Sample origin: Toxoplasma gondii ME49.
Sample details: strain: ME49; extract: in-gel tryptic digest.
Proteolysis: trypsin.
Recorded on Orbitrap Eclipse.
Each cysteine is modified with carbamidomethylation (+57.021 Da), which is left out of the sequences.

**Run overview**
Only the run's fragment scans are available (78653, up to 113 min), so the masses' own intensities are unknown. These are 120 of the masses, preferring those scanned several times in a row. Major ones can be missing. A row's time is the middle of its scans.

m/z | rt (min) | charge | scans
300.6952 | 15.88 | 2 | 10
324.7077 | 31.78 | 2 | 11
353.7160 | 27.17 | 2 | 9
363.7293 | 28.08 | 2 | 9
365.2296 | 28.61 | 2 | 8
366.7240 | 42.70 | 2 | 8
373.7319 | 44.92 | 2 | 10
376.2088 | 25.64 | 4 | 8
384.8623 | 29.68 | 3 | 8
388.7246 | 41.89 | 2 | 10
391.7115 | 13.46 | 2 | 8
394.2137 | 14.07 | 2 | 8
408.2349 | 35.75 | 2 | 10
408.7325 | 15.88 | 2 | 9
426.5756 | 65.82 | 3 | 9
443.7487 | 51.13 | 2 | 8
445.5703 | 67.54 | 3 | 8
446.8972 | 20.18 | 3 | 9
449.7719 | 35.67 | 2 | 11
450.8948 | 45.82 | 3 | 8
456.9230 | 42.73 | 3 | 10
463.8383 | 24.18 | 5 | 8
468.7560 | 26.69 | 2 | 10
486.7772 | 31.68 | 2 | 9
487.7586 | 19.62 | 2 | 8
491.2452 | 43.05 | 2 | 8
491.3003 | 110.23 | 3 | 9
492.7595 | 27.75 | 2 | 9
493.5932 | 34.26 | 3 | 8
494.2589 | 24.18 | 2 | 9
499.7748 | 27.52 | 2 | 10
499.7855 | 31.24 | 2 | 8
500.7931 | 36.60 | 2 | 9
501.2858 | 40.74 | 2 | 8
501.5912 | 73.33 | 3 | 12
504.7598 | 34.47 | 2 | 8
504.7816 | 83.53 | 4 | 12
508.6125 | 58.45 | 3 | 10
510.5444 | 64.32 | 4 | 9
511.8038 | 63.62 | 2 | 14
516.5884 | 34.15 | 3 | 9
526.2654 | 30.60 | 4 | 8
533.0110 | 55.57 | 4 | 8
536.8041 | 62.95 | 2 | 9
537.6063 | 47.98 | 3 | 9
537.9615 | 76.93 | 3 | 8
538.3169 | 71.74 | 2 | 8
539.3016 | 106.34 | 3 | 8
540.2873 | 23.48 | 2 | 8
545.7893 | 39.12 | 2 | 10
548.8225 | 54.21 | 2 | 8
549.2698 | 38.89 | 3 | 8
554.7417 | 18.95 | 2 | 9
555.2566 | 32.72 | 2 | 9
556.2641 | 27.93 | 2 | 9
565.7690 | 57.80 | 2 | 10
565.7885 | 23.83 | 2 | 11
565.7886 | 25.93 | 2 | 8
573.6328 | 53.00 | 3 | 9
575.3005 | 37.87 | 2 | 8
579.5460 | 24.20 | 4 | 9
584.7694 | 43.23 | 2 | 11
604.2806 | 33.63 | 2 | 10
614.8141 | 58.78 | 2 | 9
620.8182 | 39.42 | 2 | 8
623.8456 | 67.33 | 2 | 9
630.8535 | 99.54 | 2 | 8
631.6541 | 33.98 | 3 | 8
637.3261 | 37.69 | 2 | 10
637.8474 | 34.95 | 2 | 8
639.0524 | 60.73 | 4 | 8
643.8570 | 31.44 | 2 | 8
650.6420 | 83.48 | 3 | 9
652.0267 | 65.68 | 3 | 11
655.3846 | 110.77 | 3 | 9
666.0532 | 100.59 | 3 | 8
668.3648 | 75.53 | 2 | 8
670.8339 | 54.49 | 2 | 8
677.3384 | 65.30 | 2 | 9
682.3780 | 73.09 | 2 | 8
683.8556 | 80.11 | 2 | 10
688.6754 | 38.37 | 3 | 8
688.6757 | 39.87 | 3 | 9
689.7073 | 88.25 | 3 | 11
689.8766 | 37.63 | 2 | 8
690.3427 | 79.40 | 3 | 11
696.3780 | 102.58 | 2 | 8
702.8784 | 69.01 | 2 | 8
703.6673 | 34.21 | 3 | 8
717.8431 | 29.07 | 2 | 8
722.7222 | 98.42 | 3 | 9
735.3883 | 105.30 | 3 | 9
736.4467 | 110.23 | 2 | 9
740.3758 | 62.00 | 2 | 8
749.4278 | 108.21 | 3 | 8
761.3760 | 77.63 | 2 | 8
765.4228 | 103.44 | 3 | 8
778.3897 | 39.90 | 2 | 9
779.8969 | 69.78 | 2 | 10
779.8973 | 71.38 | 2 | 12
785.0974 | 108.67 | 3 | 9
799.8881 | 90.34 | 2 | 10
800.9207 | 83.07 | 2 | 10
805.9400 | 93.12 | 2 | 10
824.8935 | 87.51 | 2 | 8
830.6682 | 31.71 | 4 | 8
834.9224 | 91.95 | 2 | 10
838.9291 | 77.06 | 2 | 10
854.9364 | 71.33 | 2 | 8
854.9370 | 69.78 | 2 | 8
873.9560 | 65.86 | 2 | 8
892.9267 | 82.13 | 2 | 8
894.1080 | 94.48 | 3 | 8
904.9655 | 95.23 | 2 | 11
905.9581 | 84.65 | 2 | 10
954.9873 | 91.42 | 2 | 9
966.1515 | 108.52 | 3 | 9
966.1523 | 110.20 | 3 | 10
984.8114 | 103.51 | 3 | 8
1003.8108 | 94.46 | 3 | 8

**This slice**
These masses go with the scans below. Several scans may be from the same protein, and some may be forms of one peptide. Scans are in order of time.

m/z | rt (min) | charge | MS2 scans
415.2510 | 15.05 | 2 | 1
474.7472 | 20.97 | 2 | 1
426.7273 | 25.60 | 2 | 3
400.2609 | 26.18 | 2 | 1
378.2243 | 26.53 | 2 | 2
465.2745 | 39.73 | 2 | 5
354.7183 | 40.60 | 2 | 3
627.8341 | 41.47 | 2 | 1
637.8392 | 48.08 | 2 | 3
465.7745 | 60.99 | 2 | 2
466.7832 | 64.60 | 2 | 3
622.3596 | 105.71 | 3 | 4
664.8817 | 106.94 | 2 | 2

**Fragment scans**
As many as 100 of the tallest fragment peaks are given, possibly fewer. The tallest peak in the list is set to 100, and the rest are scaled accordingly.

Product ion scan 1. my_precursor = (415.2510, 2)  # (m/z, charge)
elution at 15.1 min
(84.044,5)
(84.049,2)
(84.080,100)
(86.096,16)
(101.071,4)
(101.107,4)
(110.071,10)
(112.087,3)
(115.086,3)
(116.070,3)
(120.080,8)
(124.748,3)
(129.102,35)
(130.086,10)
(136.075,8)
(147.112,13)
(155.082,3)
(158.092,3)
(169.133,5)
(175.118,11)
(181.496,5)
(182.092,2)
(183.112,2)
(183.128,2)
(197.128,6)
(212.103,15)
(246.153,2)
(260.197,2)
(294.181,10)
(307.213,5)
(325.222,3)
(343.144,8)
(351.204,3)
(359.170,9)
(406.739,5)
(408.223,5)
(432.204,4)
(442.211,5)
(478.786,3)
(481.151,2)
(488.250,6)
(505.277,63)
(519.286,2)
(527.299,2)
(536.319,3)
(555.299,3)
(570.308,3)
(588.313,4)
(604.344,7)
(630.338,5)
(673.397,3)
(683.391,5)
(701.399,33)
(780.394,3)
Fragment annotation: y1 +K 147.112, y2 +F 294.181, y3 +N 408.223, y4 +P 505.277, y5 +V 604.344, y6 +P 701.399, y6 2+ 351.204, b3 +KPV 325.222, b5 +PN 536.319, b6 +F 683.391, y1-H2O 129.102, y1-NH3 130.086, y4-NH3 488.250, b3-H2O 307.213, b5-NH3 519.286, a1 101.107, parent-NH3 2+ 406.739, internal PNF 359.170, imm K-NH3 84.080, imm F 120.080
Sequence: KPVPNFK (prob. 99%)

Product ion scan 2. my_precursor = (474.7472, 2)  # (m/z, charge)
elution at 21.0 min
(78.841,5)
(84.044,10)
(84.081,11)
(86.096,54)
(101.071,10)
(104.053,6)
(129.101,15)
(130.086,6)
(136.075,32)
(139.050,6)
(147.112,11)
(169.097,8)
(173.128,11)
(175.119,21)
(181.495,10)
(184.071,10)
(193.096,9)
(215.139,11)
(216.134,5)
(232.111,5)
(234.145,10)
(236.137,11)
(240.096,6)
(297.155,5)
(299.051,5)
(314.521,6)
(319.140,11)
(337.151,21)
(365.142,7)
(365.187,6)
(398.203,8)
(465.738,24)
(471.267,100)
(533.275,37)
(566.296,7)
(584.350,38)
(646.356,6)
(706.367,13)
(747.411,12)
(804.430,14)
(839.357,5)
Fragment annotation: y1 +R 175.119, y4 +PAQ 471.267, y4 2+ 236.137, y5 +L 584.350, y6 +Y 747.411, y7 +G 804.430, b4 365.142, b3-H2O 184.071, a4 337.151, parent-H2O 2+ 465.738, internal PA 169.097, internal PAQ 297.155, imm Q-NH3 84.044, imm L/I 86.096, imm Q 101.071, imm Y 136.075
Sequence: GSGYLPAQR (prob. 99%)

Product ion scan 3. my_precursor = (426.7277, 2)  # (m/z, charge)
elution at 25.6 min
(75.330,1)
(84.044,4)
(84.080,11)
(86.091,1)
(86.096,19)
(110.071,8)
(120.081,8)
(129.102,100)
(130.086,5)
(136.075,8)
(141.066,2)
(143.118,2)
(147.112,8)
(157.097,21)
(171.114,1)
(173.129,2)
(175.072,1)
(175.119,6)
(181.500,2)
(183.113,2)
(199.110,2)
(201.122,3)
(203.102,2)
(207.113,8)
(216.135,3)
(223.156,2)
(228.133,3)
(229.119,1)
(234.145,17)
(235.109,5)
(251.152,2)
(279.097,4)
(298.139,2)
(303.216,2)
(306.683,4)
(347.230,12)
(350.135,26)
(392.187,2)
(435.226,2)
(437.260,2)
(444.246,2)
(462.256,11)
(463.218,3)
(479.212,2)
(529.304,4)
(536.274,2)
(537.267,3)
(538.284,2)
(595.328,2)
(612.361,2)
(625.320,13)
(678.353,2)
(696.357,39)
Fragment annotation: y1 +K 147.112, y2 +S 234.145, y3 +L 347.230, y4 +D 462.256, y5 +Y 625.320, y6 +A 696.357, b2 +GV 157.097, b3 +A 228.133, y1-NH3 130.086, y2-H2O 216.135, y4-H2O 444.246, y6-H2O 678.353, a2 129.102, internal VA-CO 143.118, internal VA 171.114, internal LS-CO 173.129, internal LS-H2O 183.113, internal LS 201.122, internal AY-CO 207.113, internal DL 229.119, internal AY 235.109, internal YD 279.097, internal AYD 350.135, internal AYDL 463.218, internal YDLS 479.212, imm K-NH3 84.080, imm L/I 86.096, imm Y 136.075
Sequence: GVAYDLSK (prob. 99%)

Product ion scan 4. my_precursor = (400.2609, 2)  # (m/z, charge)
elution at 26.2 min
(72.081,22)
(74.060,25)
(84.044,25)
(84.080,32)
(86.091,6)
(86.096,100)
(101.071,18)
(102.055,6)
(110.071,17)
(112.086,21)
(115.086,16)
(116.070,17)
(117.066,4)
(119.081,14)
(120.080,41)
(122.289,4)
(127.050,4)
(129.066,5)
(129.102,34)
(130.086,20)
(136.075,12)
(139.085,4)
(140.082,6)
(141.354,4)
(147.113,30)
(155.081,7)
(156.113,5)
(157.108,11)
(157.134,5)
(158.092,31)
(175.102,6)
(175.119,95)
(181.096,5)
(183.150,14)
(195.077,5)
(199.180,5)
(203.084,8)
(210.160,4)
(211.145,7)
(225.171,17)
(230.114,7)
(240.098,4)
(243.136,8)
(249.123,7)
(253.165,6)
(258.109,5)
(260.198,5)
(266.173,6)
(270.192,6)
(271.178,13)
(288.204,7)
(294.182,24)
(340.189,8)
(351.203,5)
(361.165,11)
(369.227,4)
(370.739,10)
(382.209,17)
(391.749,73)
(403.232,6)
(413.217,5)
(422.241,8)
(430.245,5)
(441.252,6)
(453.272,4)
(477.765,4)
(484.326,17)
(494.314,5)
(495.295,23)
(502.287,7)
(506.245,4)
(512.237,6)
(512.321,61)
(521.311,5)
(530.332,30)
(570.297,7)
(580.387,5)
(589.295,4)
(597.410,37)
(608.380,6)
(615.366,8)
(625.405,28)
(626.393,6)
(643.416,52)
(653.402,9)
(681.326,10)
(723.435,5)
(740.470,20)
Fragment annotation: none made
Sequence: unidentified

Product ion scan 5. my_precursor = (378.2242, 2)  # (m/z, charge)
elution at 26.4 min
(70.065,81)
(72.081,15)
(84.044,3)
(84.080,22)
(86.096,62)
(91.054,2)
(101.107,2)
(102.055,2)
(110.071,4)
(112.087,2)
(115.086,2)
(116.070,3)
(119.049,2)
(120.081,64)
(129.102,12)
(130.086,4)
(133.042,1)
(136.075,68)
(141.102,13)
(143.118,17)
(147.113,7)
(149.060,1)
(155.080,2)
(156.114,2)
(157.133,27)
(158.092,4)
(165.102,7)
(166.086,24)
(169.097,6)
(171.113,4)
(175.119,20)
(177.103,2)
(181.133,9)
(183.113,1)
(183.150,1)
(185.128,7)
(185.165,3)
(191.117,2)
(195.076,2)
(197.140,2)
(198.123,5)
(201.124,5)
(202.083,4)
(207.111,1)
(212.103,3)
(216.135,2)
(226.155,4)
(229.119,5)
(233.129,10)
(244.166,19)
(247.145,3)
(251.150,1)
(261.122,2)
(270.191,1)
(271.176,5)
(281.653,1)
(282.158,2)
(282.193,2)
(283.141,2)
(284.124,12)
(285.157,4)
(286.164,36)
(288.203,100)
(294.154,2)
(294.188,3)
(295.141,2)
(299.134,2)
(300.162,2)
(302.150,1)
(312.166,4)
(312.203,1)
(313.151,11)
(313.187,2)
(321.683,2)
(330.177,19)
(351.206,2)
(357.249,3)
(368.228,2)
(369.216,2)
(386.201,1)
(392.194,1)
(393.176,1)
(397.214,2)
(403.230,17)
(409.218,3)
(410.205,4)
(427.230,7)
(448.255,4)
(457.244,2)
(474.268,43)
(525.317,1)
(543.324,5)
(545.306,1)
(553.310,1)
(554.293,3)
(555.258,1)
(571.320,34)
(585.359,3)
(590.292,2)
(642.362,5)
Fragment annotation: y1 +R 175.119, y2 +L 288.203, y3 +D 403.230, y4 +A 474.268, y5 +P 571.320, y5 2+ 286.164, y6 +A 642.362, y6 2+ 321.683, b2 +LA 185.128, y1-NH3 158.092, y2-H2O 270.191, y2-NH3 271.176, y3-NH3 386.201, y4-NH3 457.244, y5-H2O 553.310, y5-NH3 554.293, a2 157.133, parent-H2O 2+ 369.216, internal AP-CO 141.102, internal AP 169.097, internal DL-CO 201.124, internal DL 229.119, internal PAD 284.124, imm P 70.065, imm L/I 86.096, imm R-NH3 112.087
Sequence: LAPADLR (prob. 99%)

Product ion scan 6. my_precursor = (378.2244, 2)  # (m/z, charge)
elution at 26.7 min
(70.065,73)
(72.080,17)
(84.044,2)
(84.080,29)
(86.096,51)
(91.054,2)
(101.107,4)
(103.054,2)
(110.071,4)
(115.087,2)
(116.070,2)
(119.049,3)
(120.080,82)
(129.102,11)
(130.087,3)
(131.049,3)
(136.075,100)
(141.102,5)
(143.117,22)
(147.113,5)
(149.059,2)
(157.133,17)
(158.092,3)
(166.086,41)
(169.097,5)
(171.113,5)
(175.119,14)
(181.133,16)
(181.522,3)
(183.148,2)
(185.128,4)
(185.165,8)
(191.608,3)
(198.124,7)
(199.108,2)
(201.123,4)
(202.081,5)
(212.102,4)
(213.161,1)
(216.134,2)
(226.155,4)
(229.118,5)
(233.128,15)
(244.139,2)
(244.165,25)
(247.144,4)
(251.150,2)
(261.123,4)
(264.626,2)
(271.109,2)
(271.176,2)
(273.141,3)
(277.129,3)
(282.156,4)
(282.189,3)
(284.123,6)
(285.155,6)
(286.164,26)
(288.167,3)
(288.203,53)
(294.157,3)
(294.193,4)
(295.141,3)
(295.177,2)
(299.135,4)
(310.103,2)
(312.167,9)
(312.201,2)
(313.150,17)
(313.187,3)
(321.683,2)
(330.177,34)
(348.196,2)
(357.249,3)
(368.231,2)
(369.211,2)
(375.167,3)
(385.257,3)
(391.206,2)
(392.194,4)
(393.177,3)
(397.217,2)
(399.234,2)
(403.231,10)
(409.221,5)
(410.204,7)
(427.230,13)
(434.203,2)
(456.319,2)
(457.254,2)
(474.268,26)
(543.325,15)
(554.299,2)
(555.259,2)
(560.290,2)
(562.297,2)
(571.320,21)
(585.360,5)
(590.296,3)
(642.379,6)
The same precursor as scan 5 and at about the same time. Recurring here: scan 5's b2, y1, y2, y3, y4, y5, y5 2+ and y6 2+.
Fragment annotation: y1 +R 175.119, y2 +L 288.203, y3 +D 403.231, y4 +A 474.268, y5 +P 571.320, y5 2+ 286.164, y6 2+ +A 321.683, b2 +LA 185.128, y1-NH3 158.092, y2-NH3 271.176, y5-NH3 554.299, a2 157.133, internal PAD 284.123, imm P 70.065, imm L/I 86.096
Sequence: LAPADLR (prob. 99%)

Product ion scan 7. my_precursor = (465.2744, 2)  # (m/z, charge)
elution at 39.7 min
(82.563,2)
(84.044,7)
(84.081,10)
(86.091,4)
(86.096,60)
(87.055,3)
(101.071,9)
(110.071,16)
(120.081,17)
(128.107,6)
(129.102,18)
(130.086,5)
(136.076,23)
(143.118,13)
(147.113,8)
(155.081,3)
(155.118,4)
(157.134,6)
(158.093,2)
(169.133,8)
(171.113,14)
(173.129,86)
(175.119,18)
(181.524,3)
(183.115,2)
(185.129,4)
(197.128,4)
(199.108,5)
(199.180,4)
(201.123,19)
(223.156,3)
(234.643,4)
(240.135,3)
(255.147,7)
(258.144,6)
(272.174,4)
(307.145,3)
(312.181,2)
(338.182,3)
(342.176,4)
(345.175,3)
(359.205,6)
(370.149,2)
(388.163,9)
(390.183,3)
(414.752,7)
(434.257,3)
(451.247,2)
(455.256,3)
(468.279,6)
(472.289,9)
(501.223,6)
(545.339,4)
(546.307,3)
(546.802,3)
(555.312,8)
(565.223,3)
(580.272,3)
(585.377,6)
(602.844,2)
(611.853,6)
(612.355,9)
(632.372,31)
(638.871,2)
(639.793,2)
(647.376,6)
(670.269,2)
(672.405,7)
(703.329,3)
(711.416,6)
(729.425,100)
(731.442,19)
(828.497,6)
Fragment annotation: y1 +R 175.119, y2 +P 272.174, y3 +S 359.205, y4 +L 472.289, y5 +L 585.377, y6 +S 672.405, y7 +G 729.425, y8 +V 828.497, y8 2+ 414.752, b2 +TV 201.123, b3 +G 258.144, b4 +S 345.175, y1-NH3 158.093, y2-NH3 255.147, y3-NH3 342.176, y4-NH3 455.256, y7-H2O 711.416, b2-H2O 183.115, b3-H2O 240.135, a2 173.129, imm L/I 86.096
Sequence: TVGSLLSPR (prob. 99%)

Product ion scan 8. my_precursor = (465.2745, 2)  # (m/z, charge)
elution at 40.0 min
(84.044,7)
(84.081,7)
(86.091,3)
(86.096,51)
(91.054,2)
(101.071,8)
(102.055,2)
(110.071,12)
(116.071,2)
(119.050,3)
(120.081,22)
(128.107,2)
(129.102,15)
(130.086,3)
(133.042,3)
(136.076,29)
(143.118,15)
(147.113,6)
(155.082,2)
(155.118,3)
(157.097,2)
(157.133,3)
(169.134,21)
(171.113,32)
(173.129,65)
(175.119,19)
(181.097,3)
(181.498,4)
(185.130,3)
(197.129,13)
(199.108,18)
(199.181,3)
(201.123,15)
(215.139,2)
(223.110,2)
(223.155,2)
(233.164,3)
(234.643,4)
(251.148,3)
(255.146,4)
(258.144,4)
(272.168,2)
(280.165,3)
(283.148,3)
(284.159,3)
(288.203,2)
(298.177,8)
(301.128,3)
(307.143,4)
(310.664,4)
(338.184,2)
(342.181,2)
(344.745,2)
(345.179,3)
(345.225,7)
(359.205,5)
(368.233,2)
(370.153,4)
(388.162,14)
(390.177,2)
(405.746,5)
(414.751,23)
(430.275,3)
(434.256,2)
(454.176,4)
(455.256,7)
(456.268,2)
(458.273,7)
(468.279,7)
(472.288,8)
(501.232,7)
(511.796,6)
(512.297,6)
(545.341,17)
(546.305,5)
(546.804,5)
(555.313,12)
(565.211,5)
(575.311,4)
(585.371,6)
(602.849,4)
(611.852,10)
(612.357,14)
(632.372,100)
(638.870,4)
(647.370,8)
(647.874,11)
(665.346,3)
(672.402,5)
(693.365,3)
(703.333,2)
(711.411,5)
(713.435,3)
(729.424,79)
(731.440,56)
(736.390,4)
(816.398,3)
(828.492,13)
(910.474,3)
The same precursor as scan 7 and at about the same time. Shared peaks include that scan's y2, y3, y4, y5, y6, y7, y8 and y8 2+.
Fragment annotation: y1 +R 175.119, y2 +P 272.168, y3 +S 359.205, y4 +L 472.288, y5 +L 585.371, y6 +S 672.402, y7 +G 729.424, y8 +V 828.492, y8 2+ 414.751, b2 +TV 201.123, b3 +G 258.144, b4 +S 345.179, y2-NH3 255.146, y3-NH3 342.181, y4-NH3 455.256, y7-H2O 711.411, y8-H2O 2+ 405.746, a2 173.129, parent-H2O 2+ 456.268, imm L/I 86.096
Sequence: TVGSLLSPR (prob. 99%)
Likely also present: TPVSSLGIR (2+, m/z 465.27): b2 199.108, y2 288.203, b3 298.177, y3 345.225, y5 545.341, y6 632.372, y7 731.440

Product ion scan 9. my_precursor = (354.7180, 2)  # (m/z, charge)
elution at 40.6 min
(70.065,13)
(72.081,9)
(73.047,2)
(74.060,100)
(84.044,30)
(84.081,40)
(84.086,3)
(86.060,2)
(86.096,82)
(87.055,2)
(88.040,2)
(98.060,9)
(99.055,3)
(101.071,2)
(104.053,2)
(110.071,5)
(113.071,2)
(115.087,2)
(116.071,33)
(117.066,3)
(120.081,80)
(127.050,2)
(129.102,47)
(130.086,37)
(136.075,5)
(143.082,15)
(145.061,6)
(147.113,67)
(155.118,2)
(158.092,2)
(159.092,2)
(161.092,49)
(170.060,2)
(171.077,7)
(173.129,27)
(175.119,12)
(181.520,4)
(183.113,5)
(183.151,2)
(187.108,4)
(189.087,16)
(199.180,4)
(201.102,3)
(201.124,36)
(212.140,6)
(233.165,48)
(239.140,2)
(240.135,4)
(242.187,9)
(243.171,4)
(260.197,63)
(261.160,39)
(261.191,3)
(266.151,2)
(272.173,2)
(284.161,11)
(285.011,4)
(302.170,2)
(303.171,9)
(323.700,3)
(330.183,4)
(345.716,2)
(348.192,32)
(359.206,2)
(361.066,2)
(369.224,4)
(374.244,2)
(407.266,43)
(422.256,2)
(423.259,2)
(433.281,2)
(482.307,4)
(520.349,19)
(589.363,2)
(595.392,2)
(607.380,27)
Fragment annotation: none made
Sequence: unknown

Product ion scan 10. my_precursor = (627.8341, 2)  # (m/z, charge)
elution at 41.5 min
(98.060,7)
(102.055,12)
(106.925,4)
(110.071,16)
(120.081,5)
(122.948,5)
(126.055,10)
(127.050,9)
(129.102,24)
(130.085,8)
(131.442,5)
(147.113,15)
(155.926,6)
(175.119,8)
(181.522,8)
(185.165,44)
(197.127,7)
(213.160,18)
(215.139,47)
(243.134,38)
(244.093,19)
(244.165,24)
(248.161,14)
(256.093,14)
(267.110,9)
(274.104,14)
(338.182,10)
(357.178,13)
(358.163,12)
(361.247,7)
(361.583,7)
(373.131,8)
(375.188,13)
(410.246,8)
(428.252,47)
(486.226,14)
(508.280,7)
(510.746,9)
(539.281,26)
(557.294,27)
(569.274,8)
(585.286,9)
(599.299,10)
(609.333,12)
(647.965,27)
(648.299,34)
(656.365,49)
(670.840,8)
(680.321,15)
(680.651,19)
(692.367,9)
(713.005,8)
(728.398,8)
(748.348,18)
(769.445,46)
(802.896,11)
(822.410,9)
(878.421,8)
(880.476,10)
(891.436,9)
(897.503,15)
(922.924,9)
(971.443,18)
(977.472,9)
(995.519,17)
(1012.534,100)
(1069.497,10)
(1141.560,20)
Fragment annotation: y1 +K 147.113, y2 +P 244.165, y4 +PS 428.252, y5 +E 557.294, y6 +V 656.365, y7 +L 769.445, y8 +Q 897.503, y9 +D 1012.534, y10 +E 1141.560, b2 +LE 243.134, b3 +D 358.163, b4 +Q 486.226, b5 +L 599.299, y1-H2O 129.102, y1-NH3 130.085, y4-H2O 410.246, y5-H2O 539.281, y8-NH3 880.476, y9-NH3 995.519, a2 215.139, internal LV-CO 185.165, internal LV 213.160, internal DQ 244.093, internal DQL 357.178, imm E 102.055
Sequence: LEDQLVEPSPK (prob. 99%)

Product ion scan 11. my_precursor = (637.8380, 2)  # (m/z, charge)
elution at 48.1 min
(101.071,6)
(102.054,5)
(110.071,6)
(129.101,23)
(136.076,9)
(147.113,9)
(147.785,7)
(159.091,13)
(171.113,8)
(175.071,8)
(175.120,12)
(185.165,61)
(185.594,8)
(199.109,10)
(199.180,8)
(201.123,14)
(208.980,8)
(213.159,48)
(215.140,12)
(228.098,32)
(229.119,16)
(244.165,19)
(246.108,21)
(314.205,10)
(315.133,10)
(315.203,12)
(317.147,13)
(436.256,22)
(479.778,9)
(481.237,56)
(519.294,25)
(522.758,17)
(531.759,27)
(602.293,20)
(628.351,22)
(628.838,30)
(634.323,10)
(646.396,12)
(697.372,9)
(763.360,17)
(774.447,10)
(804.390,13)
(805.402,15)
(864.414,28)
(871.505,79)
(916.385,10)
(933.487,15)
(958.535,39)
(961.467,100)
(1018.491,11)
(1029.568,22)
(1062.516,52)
Fragment annotation: y1 +K 147.113, y2 +P 244.165, y3 +A 315.203, y6 +FAL 646.396, y7 +Q 774.447, y8 +P 871.505, y8 2+ 436.256, y9 +S 958.535, y9 2+ 479.778, y10 +A 1029.568, b2 +SS 175.071, b3 +A 246.108, b4 +A 317.147, y1-H2O 129.101, b3-H2O 228.098, parent-H2O 2+ 628.838, imm Q 101.071
Sequence: SSAASPQFALAPK (prob. 99%)

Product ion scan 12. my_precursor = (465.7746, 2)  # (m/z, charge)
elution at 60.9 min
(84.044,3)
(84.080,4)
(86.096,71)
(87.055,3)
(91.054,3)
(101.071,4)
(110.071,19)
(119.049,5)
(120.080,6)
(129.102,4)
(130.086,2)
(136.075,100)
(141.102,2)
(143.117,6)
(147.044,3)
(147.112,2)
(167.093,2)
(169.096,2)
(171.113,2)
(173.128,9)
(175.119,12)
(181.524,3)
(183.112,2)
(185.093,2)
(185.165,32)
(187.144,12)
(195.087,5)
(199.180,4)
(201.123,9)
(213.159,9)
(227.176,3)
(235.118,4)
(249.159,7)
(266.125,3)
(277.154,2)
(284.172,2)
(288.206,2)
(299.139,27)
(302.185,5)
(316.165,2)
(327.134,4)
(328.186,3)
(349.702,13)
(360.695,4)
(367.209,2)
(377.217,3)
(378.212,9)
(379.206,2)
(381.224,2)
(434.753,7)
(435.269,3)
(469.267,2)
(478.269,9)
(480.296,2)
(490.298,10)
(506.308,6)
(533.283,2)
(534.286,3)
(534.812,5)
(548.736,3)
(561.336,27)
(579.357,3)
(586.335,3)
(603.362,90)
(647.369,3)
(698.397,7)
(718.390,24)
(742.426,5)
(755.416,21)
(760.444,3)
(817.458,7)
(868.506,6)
Fragment annotation: y1 +R 175.119, y2 +L 288.206, y3 +F 435.269, y4 +A 506.308, y5 +P 603.362, y5 2+ 302.185, y6 +D 718.390, y7 +V 817.458, b2 +IV 213.159, b3 +D 328.186, y5-NH3 586.335, b5-H2O 478.269, a2 185.165, internal PA-CO 141.102, internal PA 169.096, internal PAF 316.165, imm L/I 86.096, imm F 120.080
Sequence: IVDPAFLR (prob. 99%)
Likely also present: YYLSLGHALTTR (3+, m/z 465.59): b2 327.134, y3 377.217, y4 490.298, y5 561.336, y6 698.397, y7 755.416, y8 868.506

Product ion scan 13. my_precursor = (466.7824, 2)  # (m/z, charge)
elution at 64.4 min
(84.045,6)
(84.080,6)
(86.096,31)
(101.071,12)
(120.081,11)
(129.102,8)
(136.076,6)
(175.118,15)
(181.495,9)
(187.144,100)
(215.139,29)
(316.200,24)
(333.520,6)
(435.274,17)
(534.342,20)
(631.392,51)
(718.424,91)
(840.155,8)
Fragment annotation: y1 +R 175.118, y3 +LF 435.274, y4 +V 534.342, y5 +P 631.392, y5 2+ 316.200, y6 +S 718.424, b2 +TL 215.139, a2 187.144, imm L/I 86.096, imm F 120.081
Sequence: TLSPVLFR (prob. 99%)

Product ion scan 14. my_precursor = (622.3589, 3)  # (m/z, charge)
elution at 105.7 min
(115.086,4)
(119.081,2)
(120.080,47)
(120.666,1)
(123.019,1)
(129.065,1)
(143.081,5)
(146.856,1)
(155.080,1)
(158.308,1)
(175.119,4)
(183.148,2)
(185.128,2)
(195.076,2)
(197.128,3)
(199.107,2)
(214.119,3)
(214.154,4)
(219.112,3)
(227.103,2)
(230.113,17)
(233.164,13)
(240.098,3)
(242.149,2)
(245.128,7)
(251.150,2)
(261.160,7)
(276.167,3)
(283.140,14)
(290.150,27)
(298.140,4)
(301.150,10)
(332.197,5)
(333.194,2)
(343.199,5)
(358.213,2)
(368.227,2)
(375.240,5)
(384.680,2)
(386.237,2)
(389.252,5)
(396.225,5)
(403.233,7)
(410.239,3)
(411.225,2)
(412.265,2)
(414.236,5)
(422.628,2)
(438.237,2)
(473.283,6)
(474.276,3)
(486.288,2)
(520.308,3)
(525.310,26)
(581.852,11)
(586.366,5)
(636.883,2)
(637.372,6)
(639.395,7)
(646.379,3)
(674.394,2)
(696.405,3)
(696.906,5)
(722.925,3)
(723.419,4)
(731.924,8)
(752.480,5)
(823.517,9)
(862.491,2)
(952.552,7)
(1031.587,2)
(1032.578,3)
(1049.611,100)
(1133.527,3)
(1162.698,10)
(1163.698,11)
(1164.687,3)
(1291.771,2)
Fragment annotation: y1 +R 175.119, y2 +T 276.167, y3 +L 389.252, y5 +LH 639.395, y6 +L 752.480, y7 +A 823.517, y7 2+ 412.265, y8 +E 952.552, y9 +P 1049.611, y9 2+ 525.310, y10 +L 1162.698, y10 2+ 581.852, y12 2+ +TQ 696.405, y13 2+ +A 731.924, b2 +AA 143.081, b3 +F 290.150, b4 +L 403.233, b5 +A 474.276, y6-NH3 2+ 368.227, y9-NH3 1032.578, y11-NH3 2+ 637.372, y13-H2O 2+ 722.925, a2 115.086, a4 375.240, internal LA 185.128, internal PE-CO 199.107, internal QL-CO 214.154, internal AF 219.112, internal PE 227.103, internal TQ 230.113, internal FL-CO 233.164, internal QL 242.149, internal LH 251.150, internal FL 261.160, internal ATQ-H2O 283.140, internal PEA 298.140, internal ATQ 301.150, internal AFL 332.197, internal TQL 343.199, internal LPEA 411.225, internal LATQ 414.236, imm F 120.080, y12 2+ isotope 696.906, y10 isotope 1163.698
Sequence: AAFLATQLPEALLHLTR (prob. 99%)

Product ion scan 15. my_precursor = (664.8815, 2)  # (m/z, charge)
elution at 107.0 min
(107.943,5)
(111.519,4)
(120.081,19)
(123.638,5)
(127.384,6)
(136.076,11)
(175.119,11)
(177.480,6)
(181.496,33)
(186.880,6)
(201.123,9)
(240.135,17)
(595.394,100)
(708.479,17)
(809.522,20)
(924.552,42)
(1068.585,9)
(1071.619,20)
Fragment annotation: y1 +R 175.119, y5 595.394, y6 +L 708.479, y7 +T 809.522, y8 +D 924.552, y9 +F 1071.619, b3-H2O 240.135, internal SL 201.123, imm F 120.081
Sequence: GSLFDTLPPLLR (prob. 99%)

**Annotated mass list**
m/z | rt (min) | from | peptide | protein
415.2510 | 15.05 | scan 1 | KPVPNFK | Immune mapped protein 2 N-terminal domain-containing protein (A0A125YJ56)
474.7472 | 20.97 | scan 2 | GSGYLPAQR | Uncharacterized protein (S8F0U0)
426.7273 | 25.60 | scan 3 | GVAYDLSK | Immune mapped protein 2 N-terminal domain-containing protein (A0A125YJ56)
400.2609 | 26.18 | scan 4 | no label | -
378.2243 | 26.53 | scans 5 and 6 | LAPADLR | Uncharacterized protein (S8F0U0)
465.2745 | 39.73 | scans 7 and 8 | TVGSLLSPR | Uncharacterized protein (S8F0U0)
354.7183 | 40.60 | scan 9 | no label | -
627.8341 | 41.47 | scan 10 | LEDQLVEPSPK | Uncharacterized protein (S8F0U0)
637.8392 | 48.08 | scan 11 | SSAASPQFALAPK | Uncharacterized protein (S8F0U0)
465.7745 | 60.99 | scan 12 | IVDPAFLR | Uncharacterized protein (S8F0U0)
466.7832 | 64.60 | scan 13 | TLSPVLFR | Immune mapped protein 2 N-terminal domain-containing protein (A0A125YJ56)
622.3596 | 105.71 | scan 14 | AAFLATQLPEALLHLTR | Uncharacterized protein (S8F0U0)
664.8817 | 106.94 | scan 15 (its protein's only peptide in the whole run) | GSLFDTLPPLLR | Phosphatidate cytidylyltransferase, mitochondrial (A0A125YRF4) (rests on one peptide)

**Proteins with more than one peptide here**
- Scans 1, 3 and 13: 3 peptides of Immune mapped protein 2 N-terminal domain-containing protein (TGME49_227030, A0A125YJ56). These scans cover residues 50-56, 125-132 and 150-157 of its 170 residues.
- Scans 2, 5, 6, 7, 8, 10, 11, 12 and 14: 7 peptides of Uncharacterized protein (TGME49_268260, S8F0U0). These scans cover residues 200-208, 232-239, 282-292, 337-345, 492-515 and 616-628 of its 801 residues.